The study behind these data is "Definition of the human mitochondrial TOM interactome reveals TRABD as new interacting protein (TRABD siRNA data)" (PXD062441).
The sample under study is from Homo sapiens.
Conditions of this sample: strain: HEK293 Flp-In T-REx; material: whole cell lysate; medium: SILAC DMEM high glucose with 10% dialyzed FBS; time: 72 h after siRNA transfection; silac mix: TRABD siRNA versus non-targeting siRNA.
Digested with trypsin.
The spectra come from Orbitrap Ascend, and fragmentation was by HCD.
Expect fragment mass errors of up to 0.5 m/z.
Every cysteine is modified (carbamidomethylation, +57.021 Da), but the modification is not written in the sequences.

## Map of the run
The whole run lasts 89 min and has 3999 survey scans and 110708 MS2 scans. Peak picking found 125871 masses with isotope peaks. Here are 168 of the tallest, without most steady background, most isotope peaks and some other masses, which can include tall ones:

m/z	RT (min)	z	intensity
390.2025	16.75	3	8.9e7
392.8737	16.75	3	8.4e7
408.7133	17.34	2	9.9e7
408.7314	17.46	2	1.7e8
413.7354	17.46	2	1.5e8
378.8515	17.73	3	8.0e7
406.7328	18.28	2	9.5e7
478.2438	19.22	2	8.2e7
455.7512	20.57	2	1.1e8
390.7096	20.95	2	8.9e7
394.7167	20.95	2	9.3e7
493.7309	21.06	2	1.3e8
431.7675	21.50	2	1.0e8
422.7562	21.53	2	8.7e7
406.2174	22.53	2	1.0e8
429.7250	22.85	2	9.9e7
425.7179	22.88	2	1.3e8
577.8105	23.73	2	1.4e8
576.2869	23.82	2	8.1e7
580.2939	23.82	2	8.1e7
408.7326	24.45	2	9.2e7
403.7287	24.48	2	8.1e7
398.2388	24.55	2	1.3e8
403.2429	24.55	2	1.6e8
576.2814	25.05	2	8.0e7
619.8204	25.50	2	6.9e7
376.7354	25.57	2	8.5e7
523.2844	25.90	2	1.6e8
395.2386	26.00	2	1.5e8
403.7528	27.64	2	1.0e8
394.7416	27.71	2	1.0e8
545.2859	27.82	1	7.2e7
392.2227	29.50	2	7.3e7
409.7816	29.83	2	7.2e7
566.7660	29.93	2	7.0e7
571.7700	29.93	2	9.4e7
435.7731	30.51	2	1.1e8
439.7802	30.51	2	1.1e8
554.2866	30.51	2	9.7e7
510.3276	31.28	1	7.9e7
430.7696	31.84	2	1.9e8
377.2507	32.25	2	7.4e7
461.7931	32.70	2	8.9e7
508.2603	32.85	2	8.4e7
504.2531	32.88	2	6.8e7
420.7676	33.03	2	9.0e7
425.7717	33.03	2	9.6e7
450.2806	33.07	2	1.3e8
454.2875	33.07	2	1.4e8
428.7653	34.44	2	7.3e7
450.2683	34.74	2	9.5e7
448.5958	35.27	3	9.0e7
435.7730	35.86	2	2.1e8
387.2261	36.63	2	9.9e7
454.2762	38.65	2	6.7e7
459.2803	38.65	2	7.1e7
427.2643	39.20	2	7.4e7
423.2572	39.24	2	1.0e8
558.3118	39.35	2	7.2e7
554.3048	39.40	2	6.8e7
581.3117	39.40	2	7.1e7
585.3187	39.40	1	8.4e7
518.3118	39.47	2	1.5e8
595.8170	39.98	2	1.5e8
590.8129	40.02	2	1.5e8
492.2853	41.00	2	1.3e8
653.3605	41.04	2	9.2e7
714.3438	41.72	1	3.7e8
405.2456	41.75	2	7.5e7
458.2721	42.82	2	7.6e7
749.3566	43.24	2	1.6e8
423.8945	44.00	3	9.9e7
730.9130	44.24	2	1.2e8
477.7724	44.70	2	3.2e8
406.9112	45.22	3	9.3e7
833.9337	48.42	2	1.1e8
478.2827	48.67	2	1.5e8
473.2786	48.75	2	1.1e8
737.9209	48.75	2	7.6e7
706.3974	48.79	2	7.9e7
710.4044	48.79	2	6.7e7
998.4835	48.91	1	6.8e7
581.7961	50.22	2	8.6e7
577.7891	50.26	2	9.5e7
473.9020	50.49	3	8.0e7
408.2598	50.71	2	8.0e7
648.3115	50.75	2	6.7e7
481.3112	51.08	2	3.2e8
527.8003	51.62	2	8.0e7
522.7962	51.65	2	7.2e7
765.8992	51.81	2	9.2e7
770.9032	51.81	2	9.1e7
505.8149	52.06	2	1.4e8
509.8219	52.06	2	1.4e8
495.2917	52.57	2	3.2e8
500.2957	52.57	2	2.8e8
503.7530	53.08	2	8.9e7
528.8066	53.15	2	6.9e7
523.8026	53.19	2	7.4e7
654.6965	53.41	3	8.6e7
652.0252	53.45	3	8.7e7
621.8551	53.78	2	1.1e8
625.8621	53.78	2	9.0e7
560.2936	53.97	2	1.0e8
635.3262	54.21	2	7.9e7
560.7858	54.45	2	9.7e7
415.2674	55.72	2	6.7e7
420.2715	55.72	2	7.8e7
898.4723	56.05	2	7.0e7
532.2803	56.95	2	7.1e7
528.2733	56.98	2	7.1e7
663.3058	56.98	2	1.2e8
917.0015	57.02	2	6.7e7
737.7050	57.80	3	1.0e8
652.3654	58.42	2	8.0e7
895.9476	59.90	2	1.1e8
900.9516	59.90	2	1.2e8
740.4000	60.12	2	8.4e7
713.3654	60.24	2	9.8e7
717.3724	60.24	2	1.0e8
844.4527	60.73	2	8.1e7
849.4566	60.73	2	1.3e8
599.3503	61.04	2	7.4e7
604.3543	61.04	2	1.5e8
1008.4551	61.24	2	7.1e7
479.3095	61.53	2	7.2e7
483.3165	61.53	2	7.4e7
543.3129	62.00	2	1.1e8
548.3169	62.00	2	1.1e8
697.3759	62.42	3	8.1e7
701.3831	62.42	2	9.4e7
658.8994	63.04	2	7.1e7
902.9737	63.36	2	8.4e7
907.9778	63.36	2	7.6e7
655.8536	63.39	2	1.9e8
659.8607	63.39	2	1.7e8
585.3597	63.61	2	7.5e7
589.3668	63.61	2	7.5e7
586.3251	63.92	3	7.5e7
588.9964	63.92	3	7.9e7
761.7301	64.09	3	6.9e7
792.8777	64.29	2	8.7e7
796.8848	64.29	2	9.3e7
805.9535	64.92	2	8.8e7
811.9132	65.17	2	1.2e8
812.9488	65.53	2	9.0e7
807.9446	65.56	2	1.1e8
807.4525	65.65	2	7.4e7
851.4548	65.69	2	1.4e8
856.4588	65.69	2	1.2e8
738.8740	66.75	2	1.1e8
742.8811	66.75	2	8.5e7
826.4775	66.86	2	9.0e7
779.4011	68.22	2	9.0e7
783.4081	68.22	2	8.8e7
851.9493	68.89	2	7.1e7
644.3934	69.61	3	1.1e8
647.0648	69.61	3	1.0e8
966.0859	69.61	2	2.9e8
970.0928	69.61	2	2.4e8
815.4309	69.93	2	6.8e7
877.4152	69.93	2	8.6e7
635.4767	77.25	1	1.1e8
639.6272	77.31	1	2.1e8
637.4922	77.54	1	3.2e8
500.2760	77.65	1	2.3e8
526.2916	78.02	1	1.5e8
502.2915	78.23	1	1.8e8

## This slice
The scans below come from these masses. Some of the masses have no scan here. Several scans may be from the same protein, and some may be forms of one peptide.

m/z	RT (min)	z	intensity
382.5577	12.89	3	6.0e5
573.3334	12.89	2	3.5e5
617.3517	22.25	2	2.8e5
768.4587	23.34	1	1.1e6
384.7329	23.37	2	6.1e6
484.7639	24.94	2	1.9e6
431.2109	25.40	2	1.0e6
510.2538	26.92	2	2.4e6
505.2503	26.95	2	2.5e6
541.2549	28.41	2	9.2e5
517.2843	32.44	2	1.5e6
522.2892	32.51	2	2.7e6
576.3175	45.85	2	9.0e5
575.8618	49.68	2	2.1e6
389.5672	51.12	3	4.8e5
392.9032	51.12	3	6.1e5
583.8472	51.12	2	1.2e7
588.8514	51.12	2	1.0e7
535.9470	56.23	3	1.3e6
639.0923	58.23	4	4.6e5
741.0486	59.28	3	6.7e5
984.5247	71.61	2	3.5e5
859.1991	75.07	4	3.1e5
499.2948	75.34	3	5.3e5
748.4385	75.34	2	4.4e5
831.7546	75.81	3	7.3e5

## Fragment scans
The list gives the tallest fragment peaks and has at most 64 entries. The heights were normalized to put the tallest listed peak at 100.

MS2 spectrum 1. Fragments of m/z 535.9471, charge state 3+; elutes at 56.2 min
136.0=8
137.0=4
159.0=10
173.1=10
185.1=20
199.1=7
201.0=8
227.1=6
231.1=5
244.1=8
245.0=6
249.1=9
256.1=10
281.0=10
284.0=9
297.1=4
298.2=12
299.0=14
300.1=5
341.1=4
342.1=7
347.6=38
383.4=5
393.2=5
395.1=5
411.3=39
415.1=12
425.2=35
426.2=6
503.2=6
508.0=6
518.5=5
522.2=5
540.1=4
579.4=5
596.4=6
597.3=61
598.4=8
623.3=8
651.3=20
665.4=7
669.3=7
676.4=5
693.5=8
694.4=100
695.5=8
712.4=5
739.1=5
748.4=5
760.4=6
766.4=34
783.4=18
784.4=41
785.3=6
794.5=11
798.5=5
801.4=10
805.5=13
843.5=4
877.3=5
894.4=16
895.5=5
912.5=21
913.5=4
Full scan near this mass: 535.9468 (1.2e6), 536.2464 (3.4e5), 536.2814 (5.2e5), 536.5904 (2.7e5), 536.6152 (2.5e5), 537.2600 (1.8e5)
Explained peaks:
185.1  y1+ +R(+10)
298.2  y2+ +L
411.3  y3+ +L
597.3  y4+ +W
694.4  y5+ +P
347.6  y5++
665.4  y10++
739.1  y11++ +F
669.3  b5+
784.4  b6+ +D
912.5  b7+ +Q
579.4  y4-H2O+
676.4  y5-H2O+
805.5  y6-NH3+
425.2  b3-H2O+
651.3  b5-H2O+
894.4  b7-H2O+
249.1  a2+
159.0  imm W
695.5  y5+ 13C
785.3  b6+ 13C
895.5  b7-H2O+ 13C
913.5  b7+ 13C
Plausible peptides: {"EFR(+10)PEDQPWLLR(+10)": "99%"}
Protein: General transcription factor IIF subunit 1 (GTF2F1, P35269)

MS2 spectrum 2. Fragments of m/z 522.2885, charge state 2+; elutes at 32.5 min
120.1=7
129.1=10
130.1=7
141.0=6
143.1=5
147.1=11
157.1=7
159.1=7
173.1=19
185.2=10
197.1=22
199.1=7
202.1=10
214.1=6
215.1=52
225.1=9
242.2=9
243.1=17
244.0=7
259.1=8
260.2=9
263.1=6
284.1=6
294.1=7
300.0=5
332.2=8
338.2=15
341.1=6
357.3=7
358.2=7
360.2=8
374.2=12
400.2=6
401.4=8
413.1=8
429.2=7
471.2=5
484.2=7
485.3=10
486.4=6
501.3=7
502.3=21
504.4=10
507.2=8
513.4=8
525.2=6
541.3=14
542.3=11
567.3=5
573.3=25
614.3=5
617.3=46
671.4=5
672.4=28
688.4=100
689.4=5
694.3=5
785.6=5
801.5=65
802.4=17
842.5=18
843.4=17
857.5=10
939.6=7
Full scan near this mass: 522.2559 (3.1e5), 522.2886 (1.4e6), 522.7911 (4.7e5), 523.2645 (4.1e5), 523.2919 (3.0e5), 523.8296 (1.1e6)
Explained peaks:
185.2  y1+ +R(+10)
573.3  y5+
672.4  y6+ +V
785.6  y7+ +L
842.5  y8+ +G
202.1  b2+ +NS
259.1  b3+ +G
471.2  b5+ +LV
671.4  b7+ +SI
242.2  b3-NH3+
541.3  b6-NH3+
513.4  p-H2O++
Plausible peptides: {"NSGLVSITSR(+10)": "90%", "ELLADQNLK": "5%"}
Protein: Nuclear pore complex protein Nup133 (NUP133, Q8WUM0)

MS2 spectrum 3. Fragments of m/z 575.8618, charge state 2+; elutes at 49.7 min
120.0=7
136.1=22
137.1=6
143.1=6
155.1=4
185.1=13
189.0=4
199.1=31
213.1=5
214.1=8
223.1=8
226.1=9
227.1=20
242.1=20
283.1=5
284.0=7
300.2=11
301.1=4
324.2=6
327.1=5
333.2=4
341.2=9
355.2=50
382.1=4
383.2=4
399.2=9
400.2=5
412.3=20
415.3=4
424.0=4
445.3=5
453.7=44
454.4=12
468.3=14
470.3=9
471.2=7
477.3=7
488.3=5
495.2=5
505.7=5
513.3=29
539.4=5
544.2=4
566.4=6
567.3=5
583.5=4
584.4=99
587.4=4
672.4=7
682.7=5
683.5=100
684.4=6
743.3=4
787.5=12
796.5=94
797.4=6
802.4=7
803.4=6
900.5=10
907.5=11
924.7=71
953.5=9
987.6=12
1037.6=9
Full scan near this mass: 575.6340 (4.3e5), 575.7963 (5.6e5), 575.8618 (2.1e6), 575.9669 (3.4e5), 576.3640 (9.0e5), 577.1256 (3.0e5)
Explained peaks:
185.1  y1+ +R(+10)
412.3  y4+ +GAV
513.3  y5+ +T
584.4  y6+ +A
683.5  y7+ +V
796.5  y8+ +L
924.7  y9+ +Q
1037.6  y10+ +L
227.1  b2+ +IL
468.3  b4+ +QL
495.2  y5-H2O+
566.4  y6-H2O+
907.5  y9-NH3+
199.1  a2+
539.4  a5+
355.2  y3+ or b3+
684.4  y7+ 13C
797.4  y8+ 13C
Plausible peptides: {"ILQLVATGAVR(+10)": "99%"}
Protein: Glutamine--tRNA ligase (QARS1, P47897)

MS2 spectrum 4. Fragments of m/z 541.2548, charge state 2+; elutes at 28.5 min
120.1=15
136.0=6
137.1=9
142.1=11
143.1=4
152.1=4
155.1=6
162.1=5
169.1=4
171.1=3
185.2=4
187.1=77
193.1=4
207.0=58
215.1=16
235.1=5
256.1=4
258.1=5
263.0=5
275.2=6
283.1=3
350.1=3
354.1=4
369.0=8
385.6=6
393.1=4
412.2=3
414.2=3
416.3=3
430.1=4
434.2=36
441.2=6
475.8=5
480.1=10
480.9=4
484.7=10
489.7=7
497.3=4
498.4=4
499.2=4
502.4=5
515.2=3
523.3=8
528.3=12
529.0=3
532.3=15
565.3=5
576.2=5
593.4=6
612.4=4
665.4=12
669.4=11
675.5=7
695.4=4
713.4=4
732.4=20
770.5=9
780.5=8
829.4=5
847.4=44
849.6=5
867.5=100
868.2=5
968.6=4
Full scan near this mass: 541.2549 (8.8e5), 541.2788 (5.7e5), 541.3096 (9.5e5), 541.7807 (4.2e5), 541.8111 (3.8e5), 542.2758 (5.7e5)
Explained peaks:
155.1  y1+ +K(+8)
283.1  y2+ +Q
354.1  y3+ +A
441.2  y4+ +S
528.3  y5+ +S
675.5  y6+ +F
732.4  y7+ +G
847.4  y8+ +D
235.1  b2+ +SF
350.1  b3+ +D
137.1  y1-H2O+
829.4  y8-H2O+
207.0  a2+
532.3  p-H2O++
120.1  imm F
Plausible peptides: {"SFDGFSSAQK(+8)": "99%"}
Protein: Heme-binding protein 2 (HEBP2, Q9Y5Z4)

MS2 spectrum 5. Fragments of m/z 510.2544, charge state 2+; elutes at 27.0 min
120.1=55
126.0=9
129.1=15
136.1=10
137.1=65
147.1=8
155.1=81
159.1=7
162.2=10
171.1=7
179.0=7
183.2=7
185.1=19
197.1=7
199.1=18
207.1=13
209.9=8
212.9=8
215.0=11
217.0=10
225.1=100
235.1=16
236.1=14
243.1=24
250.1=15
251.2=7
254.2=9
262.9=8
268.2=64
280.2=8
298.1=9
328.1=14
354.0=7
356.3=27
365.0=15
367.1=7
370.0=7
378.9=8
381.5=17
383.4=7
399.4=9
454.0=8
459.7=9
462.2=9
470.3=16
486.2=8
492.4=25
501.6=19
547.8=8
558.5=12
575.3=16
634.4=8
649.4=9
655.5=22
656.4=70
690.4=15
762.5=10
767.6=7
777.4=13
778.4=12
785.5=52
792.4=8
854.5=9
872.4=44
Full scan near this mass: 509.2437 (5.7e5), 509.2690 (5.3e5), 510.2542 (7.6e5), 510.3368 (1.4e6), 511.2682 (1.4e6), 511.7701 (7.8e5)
Explained peaks:
185.1  y1+ +R(+10)
298.1  y2+ +L
470.3  y4+ +AT
656.4  y6+ +GE
785.5  y7+ +E
872.4  y8+ +S
235.1  b2+ +FS
280.2  y2-H2O+
854.5  y8-H2O+
217.0  b2-H2O+
207.1  a2+
Plausible peptides: {"FSEGEATLR(+10)": "99%"}
Protein: Glutamine--tRNA ligase (QARS1, P47897)

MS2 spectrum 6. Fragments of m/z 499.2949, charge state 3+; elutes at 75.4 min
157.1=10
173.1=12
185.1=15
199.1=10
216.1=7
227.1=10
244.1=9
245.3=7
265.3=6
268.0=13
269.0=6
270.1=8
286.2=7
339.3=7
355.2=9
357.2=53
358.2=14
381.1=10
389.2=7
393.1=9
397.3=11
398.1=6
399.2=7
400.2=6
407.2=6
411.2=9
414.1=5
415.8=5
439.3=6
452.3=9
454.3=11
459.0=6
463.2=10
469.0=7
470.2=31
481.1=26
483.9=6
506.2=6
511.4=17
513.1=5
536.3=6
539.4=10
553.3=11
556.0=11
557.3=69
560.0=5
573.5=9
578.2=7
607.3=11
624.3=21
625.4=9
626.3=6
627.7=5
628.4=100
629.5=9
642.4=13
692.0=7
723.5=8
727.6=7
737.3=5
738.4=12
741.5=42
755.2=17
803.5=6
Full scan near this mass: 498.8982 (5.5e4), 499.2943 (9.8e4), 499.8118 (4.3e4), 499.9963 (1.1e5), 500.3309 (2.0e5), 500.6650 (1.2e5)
Explained peaks:
185.1  y1+ +R(+10)
557.3  y5+
628.4  y6+ +A
741.5  y7+ +L
463.2  y9++ +AI
244.1  b2+ +NE
642.4  b6+
723.5  y7-H2O+
227.1  b2-NH3+
553.3  b5-H2O+
624.3  b6-H2O+
216.1  a2+
357.2  y3+ or b3+
470.2  y4+ or b4+
625.4  b6-H2O+ 13C
629.5  y6+ 13C
Plausible peptides: {"NEILTAILASLTAR(+10)": "99%"}
Protein: Alpha-ketoglutarate-dependent dioxygenase FTO (FTO, Q9C0B1)

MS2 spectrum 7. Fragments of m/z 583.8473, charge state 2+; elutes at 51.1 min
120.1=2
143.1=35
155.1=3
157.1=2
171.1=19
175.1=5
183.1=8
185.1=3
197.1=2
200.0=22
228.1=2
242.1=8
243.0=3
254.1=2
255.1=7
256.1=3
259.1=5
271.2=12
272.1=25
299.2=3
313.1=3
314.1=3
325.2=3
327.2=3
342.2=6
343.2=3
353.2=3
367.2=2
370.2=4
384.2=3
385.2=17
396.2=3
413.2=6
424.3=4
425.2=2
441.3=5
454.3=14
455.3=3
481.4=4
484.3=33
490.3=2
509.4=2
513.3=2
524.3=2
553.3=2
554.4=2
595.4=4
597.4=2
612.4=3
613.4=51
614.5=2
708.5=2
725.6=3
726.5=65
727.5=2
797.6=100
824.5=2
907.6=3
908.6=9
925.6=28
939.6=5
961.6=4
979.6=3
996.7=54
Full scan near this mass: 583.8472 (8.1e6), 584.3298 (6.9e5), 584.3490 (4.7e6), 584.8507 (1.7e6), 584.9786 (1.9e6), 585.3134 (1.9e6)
Explained peaks:
175.1  y1+ +R
272.1  y2+ +P
385.2  y3+ +I
484.3  y4+ +V
613.4  y5+ +E
726.5  y6+ +L
797.6  y7+ +A
925.6  y8+ +Q
996.7  y9+ +A
171.1  b2+ +AV
242.1  b3+ +A
370.2  b4+ +Q
441.3  b5+ +A
554.4  b6+ +L
157.1  y1-H2O+
254.1  y2-H2O+
255.1  y2-NH3+
595.4  y5-H2O+
708.5  y6-H2O+
907.6  y8-H2O+
908.6  y8-NH3+
454.3  y8-H2O++
979.6  y9-NH3+
353.2  b4-NH3+
424.3  b5-NH3+
143.1  a2+
342.2  a4+
614.5  y5+ 13C
727.5  y6+ 13C
Plausible peptides: {"AVAQALEVIPR": "99%"}
Protein: T-complex protein 1 subunit gamma (CCT3, P49368)

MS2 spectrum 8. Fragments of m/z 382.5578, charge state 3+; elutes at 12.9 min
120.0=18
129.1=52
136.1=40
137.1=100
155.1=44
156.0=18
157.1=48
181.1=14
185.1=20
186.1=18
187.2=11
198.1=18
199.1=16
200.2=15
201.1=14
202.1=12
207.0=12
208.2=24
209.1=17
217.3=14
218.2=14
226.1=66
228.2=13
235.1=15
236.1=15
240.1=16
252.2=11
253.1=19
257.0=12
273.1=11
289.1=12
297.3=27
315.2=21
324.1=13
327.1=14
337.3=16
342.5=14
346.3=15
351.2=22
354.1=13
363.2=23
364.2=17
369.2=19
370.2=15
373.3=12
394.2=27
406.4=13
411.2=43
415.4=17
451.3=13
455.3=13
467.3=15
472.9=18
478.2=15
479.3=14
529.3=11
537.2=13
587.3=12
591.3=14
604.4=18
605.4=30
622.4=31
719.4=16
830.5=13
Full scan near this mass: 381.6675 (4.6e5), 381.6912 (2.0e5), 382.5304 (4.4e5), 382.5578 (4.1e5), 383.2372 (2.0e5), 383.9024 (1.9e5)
Explained peaks:
155.1  y1+ +K(+8)
226.1  y2+ +A
297.3  y3+ +A
411.2  y4+ +N
236.1  b2+ +K(+8)V
451.3  b4+ +QS
622.4  b6+ +GN
137.1  y1-H2O+
394.2  y4-NH3+
Plausible peptides: {"K(+8)VQSGNINAAK(+8)": "99%"}
Protein: T-complex protein 1 subunit gamma (CCT3, P49368)

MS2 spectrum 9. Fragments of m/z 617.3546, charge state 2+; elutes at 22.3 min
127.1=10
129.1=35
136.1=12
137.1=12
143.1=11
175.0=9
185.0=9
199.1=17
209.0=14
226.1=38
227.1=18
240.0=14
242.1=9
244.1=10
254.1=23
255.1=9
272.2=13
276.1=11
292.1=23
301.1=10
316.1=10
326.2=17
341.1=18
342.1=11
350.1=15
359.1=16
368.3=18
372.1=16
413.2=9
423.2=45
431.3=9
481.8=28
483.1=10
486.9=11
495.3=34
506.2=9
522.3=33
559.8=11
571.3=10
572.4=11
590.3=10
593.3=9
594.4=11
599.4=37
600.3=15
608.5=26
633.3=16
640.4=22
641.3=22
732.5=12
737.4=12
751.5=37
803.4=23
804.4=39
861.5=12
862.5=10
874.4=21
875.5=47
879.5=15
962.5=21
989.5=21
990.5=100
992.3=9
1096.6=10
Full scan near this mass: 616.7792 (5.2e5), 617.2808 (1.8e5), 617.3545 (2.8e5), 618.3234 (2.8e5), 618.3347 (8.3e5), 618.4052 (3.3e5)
Explained peaks:
226.1  y2+ +AK(+8)
522.3  y5+ +PAQ
593.3  y6+ +A
751.5  y8+ +GT
879.5  y9+ +Q
227.1  b2+ +LL
989.5  y10-H2O+
495.3  y10-H2O++
199.1  a2+
209.0  b2-H2O+ or y2-NH3+
990.5  b10-H2O+ or y10-NH3+
608.5  p-H2O++
Plausible peptides: {"LLQQGTAPAQAK(+8)": "99%"}
Protein: Transcriptional repressor p66-alpha (GATAD2A, Q86YP4)

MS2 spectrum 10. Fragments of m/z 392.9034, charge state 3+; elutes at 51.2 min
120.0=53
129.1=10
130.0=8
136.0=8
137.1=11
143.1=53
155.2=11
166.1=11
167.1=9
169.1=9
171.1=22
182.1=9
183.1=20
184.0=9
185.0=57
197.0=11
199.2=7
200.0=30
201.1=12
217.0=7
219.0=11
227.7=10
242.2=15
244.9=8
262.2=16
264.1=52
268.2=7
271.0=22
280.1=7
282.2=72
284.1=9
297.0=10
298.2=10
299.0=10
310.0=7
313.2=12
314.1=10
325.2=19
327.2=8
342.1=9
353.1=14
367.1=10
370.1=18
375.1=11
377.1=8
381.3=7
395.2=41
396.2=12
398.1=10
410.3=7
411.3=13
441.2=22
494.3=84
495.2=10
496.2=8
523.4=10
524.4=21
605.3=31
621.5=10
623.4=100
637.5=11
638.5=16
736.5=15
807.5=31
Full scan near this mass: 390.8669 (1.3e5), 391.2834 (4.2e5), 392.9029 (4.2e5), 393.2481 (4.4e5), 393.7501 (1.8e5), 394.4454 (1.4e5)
Compared with scan 7, the neutral mass is about 10.01 Da heavier. Recurring here: that scan's b2+, b3+, b4+ and b5+. Shifted by that mass: scan 7's y1+ to 185.0, y2+ to 282.2, y3+ to 395.2, y4+ to 494.3, y5+ to 623.4.
Explained peaks:
185.0  y1+ +R(+10)
282.2  y2+ +P
395.2  y3+ +I
494.3  y4+ +V
623.4  y5+ +E
736.5  y6+ +L
807.5  y7+ +A
171.1  b2+ +AV
242.2  b3+ +A
370.1  b4+ +Q
441.2  b5+ +A
143.1  a2+
342.1  b7++ or a4+
396.2  y3+ 13C
495.2  y4+ 13C
Plausible peptides: {"AVAQALEVIPR(+10)": "99%"}
Protein: T-complex protein 1 subunit gamma (CCT3, P49368)

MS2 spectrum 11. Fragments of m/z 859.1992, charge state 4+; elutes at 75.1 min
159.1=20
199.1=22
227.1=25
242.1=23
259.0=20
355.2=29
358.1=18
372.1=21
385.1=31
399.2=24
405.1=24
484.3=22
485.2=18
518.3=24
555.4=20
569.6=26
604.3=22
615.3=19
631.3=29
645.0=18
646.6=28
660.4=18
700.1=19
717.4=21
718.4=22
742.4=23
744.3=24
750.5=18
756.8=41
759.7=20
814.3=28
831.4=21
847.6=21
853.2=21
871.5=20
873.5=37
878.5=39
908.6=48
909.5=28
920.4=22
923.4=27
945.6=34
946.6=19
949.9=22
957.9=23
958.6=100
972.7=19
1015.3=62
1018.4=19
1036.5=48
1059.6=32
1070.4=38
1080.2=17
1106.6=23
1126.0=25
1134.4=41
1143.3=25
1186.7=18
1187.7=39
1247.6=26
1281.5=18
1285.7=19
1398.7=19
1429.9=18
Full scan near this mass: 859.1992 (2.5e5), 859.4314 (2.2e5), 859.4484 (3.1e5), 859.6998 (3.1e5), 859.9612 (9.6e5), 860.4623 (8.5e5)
Explained peaks:
385.1  y3+ +TEK(+8)
908.6  y8+
1285.7  y11+ +QLK(+8)
1398.7  y12+ +I
700.1  y12++
814.3  y14++ +DI
878.5  y15++ +E
958.6  y16++ +C
1015.3  y17++ +L
1143.3  y19++ +QQ
1281.5  y21++ +YI
227.1  b2+ +IL
355.2  b3+ +Q
615.3  b5+ +ME
744.3  b6+ +E
873.5  b7+ +E
1036.5  b8+ +Y
1186.7  b19-H2O++
199.1  a2+
756.8  y13++ or y19-H2O+++
1018.4  b16++ or b8-H2O+
1070.4  y18-H2O++ or y26+++
909.5  y8+ 13C
Plausible peptides: {"ILQMEEEYIQQLCEDIIQLK(+8)PDVVITEK(+8)": "99%"}
Protein: T-complex protein 1 subunit gamma (CCT3, P49368)

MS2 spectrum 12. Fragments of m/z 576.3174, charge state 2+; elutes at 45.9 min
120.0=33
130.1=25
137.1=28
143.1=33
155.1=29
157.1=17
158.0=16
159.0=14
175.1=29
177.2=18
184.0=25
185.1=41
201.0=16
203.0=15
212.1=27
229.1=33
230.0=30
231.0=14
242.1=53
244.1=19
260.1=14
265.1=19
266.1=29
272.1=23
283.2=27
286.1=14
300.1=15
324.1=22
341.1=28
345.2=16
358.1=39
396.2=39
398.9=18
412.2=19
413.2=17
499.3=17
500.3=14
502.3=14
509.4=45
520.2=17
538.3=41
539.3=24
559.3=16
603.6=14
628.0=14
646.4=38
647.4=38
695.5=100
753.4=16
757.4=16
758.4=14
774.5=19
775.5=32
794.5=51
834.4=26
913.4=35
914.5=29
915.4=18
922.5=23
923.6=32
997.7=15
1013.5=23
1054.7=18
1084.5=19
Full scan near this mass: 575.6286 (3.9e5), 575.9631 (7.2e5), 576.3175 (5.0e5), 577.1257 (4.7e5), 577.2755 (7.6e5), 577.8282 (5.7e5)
Explained peaks:
155.1  y1+ +K(+8)
283.2  y2+ +Q
396.2  y3+ +I
509.4  y4+ +L
695.5  y5+ +W
794.5  y6+ +V
923.6  y7+ +E
229.1  b2+ +NN
358.1  b3+ +E
137.1  y1-H2O+
265.1  y2-H2O+
266.1  y2-NH3+
212.1  b2-NH3+
341.1  b3-NH3+
201.0  a2+
Plausible peptides: {"NNEVWLIQK(+8)": "99%"}
Protein: Heme-binding protein 2 (HEBP2, Q9Y5Z4)

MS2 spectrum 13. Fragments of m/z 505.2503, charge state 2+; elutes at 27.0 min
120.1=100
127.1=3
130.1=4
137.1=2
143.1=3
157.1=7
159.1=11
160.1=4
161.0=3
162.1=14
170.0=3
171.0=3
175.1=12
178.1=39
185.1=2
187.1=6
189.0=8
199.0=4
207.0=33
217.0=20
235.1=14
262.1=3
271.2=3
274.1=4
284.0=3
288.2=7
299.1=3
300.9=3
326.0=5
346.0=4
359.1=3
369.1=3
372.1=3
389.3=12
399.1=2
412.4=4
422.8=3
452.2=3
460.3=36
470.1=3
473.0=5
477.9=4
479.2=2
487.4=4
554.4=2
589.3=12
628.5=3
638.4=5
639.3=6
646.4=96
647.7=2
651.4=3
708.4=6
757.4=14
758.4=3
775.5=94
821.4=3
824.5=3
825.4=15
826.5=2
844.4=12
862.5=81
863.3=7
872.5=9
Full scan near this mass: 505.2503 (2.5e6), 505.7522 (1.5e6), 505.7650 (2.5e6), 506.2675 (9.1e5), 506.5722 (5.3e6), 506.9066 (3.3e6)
Compared with scan 5, the neutral mass is about 10.01 Da lighter. The peaks in common include that scan's b2+. Moved by the same mass: that scan's y1+ to 175.1, y2+ to 288.2, y4+ to 460.3, y6+ to 646.4, y7+ to 775.5.
Explained peaks:
175.1  y1+ +R
288.2  y2+ +L
389.3  y3+ +T
460.3  y4+ +A
589.3  y5+ +E
646.4  y6+ +G
775.5  y7+ +E
862.5  y8+ +S
235.1  b2+ +FS
157.1  y1-H2O+
271.2  y2-NH3+
757.4  y7-H2O+
844.4  y8-H2O+
217.0  b2-H2O+
207.0  a2+
Plausible peptides: {"FSEGEATLR": "99%"}
Protein: Glutamine--tRNA ligase (QARS1, P47897)

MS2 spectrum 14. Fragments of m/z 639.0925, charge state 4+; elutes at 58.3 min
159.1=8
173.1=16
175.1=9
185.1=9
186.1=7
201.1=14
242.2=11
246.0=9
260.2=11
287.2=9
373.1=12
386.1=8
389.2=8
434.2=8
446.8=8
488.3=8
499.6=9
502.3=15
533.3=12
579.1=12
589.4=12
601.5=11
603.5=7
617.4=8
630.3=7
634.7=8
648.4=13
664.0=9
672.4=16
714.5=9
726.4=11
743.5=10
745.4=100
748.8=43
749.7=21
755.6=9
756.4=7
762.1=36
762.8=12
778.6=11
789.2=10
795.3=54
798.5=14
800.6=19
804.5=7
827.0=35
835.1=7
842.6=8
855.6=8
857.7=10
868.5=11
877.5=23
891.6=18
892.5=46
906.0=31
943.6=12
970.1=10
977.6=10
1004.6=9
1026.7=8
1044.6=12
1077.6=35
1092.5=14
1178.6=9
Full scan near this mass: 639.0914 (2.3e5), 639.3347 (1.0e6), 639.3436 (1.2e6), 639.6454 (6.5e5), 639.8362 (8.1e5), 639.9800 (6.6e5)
Explained peaks: -
Plausible peptides: not identified

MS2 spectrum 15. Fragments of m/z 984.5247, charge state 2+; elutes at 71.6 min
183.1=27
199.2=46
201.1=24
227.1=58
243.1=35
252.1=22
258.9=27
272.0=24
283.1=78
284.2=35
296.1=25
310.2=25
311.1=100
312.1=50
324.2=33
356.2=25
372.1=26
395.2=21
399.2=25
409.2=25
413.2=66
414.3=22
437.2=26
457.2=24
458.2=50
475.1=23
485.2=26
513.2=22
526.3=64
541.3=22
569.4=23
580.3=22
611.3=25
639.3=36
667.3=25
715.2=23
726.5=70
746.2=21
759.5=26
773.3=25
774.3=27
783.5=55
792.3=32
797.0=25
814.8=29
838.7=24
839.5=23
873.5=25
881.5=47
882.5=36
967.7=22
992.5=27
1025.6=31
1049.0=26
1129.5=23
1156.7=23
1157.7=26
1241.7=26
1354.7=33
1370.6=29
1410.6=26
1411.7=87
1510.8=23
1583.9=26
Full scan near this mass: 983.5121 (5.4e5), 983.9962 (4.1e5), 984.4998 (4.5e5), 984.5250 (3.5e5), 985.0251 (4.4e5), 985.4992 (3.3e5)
Explained peaks:
252.1  y2+ +PK(+8)
726.5  y6+
1025.6  y8+ +WL
1241.7  y10+ +DT
1370.6  y11+ +E
227.1  b2+ +LL
356.2  b3+ +E
485.2  b4+ +E
1129.5  b9+
611.3  y5-H2O+
580.3  b5-H2O+
199.2  a2+
457.2  a4+
Plausible peptides: {"LLEELEDTWLPYLTPK(+8)": "99%"}
Protein: Alpha-ketoglutarate-dependent dioxygenase FTO (FTO, Q9C0B1)

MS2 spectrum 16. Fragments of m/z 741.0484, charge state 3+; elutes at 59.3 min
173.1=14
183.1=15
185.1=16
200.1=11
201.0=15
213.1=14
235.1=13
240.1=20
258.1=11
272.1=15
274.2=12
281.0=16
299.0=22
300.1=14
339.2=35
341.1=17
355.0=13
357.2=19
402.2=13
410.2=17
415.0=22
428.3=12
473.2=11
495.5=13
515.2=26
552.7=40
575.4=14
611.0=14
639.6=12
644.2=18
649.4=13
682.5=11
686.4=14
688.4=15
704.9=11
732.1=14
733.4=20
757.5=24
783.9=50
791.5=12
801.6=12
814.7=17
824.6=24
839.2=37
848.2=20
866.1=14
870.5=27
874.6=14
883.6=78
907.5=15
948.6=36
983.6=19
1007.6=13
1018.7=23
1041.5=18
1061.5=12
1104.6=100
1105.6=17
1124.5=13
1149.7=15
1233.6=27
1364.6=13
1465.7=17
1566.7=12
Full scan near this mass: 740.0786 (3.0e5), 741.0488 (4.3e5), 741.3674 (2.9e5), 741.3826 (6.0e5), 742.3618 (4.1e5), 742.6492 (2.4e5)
Explained peaks:
185.1  y1+ +R(+10)
515.2  y4+ +ACV
258.1  y4++
644.2  y5+ +E
757.5  y6+ +L
870.5  y7+ +L
1007.6  y8+ +H
1104.6  y9+ +P
552.7  y9++
1233.6  y10+ +E
1364.6  y11+ +M
1465.7  y12+ +T
1566.7  y13+ +T
783.9  y13++
848.2  y14++ +Q
883.6  y15++ +A
983.6  y17++ +TV
1061.5  y19++ +GV
357.2  b4+
874.6  y15-H2O++
339.2  b4-H2O+
428.3  a5+
1105.6  y9+ 13C
Plausible peptides: {"VGVTVAQTTMEPHLLEACVR(+10)": "99%"}
Protein: Glutamine--tRNA ligase (QARS1, P47897)

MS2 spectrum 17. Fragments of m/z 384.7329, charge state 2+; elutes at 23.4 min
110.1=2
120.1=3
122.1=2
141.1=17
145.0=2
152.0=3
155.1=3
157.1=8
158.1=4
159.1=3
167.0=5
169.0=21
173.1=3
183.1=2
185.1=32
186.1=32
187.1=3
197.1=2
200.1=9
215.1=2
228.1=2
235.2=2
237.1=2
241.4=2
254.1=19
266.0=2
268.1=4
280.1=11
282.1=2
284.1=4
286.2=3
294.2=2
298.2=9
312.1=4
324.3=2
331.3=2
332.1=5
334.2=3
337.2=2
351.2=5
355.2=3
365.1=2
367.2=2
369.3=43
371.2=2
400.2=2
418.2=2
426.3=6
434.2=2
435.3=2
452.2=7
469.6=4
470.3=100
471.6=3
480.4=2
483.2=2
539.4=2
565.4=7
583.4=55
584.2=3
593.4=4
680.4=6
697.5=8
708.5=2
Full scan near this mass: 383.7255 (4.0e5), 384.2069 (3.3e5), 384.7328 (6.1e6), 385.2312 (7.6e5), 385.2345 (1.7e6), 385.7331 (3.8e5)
Explained peaks:
185.1  y1+ +R(+10)
298.2  y2+ +I
369.3  y3+ +A
470.3  y4+ +T
583.4  y5+ +I
697.5  y6+ +N
400.2  b4+
280.1  y2-H2O+
452.2  y4-H2O+
565.4  y5-H2O+
680.4  y6-NH3+
169.0  b2-NH3+
Plausible peptides: {"ANITAIR(+10)": "99%"}
Protein: T-complex protein 1 subunit gamma (CCT3, P49368) (or a close relative)

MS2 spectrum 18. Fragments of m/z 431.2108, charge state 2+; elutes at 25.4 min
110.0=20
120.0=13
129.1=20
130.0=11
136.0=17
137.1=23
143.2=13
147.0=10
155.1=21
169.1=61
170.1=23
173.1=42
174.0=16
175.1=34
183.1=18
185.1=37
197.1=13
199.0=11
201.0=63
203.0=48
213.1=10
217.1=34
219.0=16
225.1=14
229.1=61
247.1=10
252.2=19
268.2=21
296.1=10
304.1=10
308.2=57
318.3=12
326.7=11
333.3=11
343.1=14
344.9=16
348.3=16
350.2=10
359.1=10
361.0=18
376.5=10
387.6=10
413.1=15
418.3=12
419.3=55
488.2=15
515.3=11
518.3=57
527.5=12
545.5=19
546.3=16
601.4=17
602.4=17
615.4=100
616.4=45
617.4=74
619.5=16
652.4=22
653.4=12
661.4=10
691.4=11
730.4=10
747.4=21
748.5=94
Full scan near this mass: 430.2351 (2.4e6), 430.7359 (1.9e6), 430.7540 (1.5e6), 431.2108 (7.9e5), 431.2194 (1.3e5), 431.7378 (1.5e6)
Explained peaks:
185.1  y1+ +R(+10)
348.3  y2+ +Y
419.3  y3+ +A
518.3  y4+ +V
615.4  y5+ +P
308.2  y5++
730.4  y6+ +D
247.1  b2+ +MD
229.1  b2-H2O+
219.0  a2+
136.0  imm Y
616.4  y5+ 13C
Plausible peptides: {"MDPVAYR(+10)": "99%"}
Protein: Glutamine--tRNA ligase (QARS1, P47897)

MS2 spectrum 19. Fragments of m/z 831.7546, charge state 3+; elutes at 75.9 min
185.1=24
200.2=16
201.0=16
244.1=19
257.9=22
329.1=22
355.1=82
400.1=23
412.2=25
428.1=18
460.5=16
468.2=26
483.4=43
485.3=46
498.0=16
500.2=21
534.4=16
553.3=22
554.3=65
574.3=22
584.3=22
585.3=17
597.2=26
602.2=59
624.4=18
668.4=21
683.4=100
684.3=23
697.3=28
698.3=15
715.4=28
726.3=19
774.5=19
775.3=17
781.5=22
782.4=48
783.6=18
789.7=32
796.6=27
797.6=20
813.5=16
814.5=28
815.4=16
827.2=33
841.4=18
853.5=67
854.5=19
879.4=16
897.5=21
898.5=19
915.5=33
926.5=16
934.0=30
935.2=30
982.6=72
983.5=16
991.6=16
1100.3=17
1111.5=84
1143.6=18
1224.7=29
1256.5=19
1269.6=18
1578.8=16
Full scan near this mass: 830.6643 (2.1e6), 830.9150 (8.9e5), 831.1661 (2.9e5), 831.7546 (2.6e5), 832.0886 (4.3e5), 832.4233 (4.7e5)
Explained peaks:
185.1  y1+ +R(+10)
412.2  y3+ +IN
483.4  y4+ +A
554.3  y5+ +A
683.4  y6+ +E
782.4  y7+ +V
853.5  y8+ +A
982.6  y9+ +E
1111.5  y10+ +E
1224.7  y11+ +I
1578.8  y14+ +PEQ
789.7  y14++
602.2  b6+
715.4  b7+ +I
814.5  b8+ +V
915.5  b9+ +T
1269.6  b12+ +PEQ
329.1  b3-H2O+
428.1  b4-H2O+
485.3  b5-H2O+
584.3  b6-H2O+
697.3  b7-H2O+
574.3  a6+
684.3  y6+ 13C
698.3  b7-H2O+ 13C
783.6  y7+ 13C
815.4  b8+ 13C
854.5  y8+ 13C
983.5  y9+ 13C
Plausible peptides: {"ECGVGVIVTPEQIEEAVEAAINR(+10)": "99%"}
Protein: Glutamine--tRNA ligase (QARS1, P47897)

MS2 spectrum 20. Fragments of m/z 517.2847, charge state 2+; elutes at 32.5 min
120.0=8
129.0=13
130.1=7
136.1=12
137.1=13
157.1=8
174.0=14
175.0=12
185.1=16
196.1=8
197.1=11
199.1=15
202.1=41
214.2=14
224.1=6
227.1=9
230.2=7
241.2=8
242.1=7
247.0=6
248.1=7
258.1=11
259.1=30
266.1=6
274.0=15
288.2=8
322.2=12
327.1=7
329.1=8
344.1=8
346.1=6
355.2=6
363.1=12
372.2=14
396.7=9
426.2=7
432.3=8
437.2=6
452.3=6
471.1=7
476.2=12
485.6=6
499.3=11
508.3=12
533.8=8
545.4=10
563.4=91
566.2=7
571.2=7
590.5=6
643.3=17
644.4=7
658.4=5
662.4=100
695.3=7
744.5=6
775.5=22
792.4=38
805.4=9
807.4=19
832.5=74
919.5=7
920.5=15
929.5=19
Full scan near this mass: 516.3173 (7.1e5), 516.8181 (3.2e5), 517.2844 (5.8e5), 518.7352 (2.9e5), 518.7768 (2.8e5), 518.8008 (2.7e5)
Relative to scan 2, this peptide measures about 10.01 Da lighter. Shared peaks include that scan's b2+, b3+ and b5+. Moved by the same mass: scan 2's y5+ to 563.4, y6+ to 662.4, y7+ to 775.5, y8+ to 832.5.
Explained peaks:
363.1  y3+ +TSR
476.2  y4+ +I
563.4  y5+ +S
662.4  y6+ +V
775.5  y7+ +L
832.5  y8+ +G
919.5  y9+ +S
202.1  b2+ +NS
259.1  b3+ +G
372.2  b4+ +L
471.1  b5+ +V
157.1  y1-H2O+
346.1  y3-NH3+
185.1  b2-NH3+
241.2  b3-H2O+
355.2  b4-NH3+
174.0  a2+
344.1  a4+
744.5  a8+
508.3  p-H2O++
Plausible peptides: {"NSGLVSITSR": "99%"}
Protein: Nuclear pore complex protein Nup133 (NUP133, Q8WUM0)

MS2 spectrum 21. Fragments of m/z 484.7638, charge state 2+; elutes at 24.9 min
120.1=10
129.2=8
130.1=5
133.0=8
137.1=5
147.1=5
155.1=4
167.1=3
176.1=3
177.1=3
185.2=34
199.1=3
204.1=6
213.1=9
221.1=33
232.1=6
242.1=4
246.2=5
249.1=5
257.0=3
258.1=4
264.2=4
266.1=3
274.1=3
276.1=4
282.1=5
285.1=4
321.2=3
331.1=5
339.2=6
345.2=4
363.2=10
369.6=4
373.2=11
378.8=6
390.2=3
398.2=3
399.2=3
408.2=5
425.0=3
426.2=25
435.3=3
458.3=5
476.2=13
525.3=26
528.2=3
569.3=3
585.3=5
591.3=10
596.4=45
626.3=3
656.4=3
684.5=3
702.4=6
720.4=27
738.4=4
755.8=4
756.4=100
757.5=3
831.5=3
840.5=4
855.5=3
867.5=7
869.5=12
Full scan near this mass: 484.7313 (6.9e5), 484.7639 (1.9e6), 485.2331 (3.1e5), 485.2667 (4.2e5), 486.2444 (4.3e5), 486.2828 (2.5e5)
Explained peaks:
282.1  y2+ +PR(+10)
339.2  y3+ +G
525.3  y5+ +VS
596.4  y6+ +A
756.4  y7+ +C
869.5  y8+ +L
213.1  b2+ +VL
373.2  b3+ +C
167.1  y1-H2O+
264.2  y2-H2O+
321.2  y3-H2O+
408.2  y4-H2O+
738.4  y7-H2O+
345.2  a3+
185.2  y1+ or a2+
426.2  y4+ or b4-H2O+
757.5  y7+ 13C
Plausible peptides: {"VLCAVSGPR(+10)": "99%"}
Protein: Exosome complex component MTR3 (EXOSC6, Q5RKV6)

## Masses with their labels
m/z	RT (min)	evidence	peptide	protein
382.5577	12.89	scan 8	K(+8)VQSGNINAAK(+8)	CCT3
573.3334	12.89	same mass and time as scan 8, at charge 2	K(+8)VQSGNINAAK(+8)	CCT3
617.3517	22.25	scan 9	LLQQGTAPAQAK(+8)	GATAD2A
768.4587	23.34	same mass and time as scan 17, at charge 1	ANITAIR(+10)	CCT3 (or a close relative)
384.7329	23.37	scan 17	ANITAIR(+10)	CCT3 (or a close relative)
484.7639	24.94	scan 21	VLCAVSGPR(+10)	EXOSC6
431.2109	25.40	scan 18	MDPVAYR(+10)	QARS1
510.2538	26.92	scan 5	FSEGEATLR(+10)	QARS1
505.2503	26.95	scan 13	FSEGEATLR	QARS1
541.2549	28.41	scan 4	SFDGFSSAQK(+8)	HEBP2
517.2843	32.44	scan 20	NSGLVSITSR	NUP133
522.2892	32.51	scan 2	NSGLVSITSR(+10)	NUP133
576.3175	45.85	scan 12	NNEVWLIQK(+8)	HEBP2
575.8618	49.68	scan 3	ILQLVATGAVR(+10)	QARS1
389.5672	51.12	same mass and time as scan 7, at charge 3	AVAQALEVIPR	CCT3
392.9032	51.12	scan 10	AVAQALEVIPR(+10)	CCT3
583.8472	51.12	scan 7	AVAQALEVIPR	CCT3
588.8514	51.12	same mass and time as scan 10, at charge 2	AVAQALEVIPR(+10)	CCT3
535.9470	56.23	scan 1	EFR(+10)PEDQPWLLR(+10)	GTF2F1
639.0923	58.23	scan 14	unassigned	-
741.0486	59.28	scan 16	VGVTVAQTTMEPHLLEACVR(+10)	QARS1
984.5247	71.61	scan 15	LLEELEDTWLPYLTPK(+8)	FTO
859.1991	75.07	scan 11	ILQMEEEYIQQLCEDIIQLK(+8)PDVVITEK(+8)	CCT3
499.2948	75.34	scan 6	NEILTAILASLTAR(+10)	FTO
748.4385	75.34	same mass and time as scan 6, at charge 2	NEILTAILASLTAR(+10)	FTO
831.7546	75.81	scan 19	ECGVGVIVTPEQIEEAVEAAINR(+10)	QARS1

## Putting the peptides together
- Scans 3, 5, 13, 16, 18 and 19: 5 peptides of Glutamine--tRNA ligase (QARS1, P47897). These scans cover residues 110-132, 395-403, 413-419, 499-509 and 539-558 of its 775 residues.
- Scans 4 and 12: 2 peptides of Heme-binding protein 2 (HEBP2, Q9Y5Z4). These scans cover residues 141-150 and 189-197 of its 205 residues.
- Scans 6 and 15: 2 peptides of Alpha-ketoglutarate-dependent dioxygenase FTO (FTO, Q9C0B1). These scans cover residues 19-34 and 432-445 of its 505 residues.
- Scans 7, 8, 10, 11 and 17: 4 peptides of T-complex protein 1 subunit gamma (CCT3, P49368). These scans cover residues 21-31, 267-294, 307-313 and 439-449 of its 545 residues. 1 of the peptides could also come from a close relative.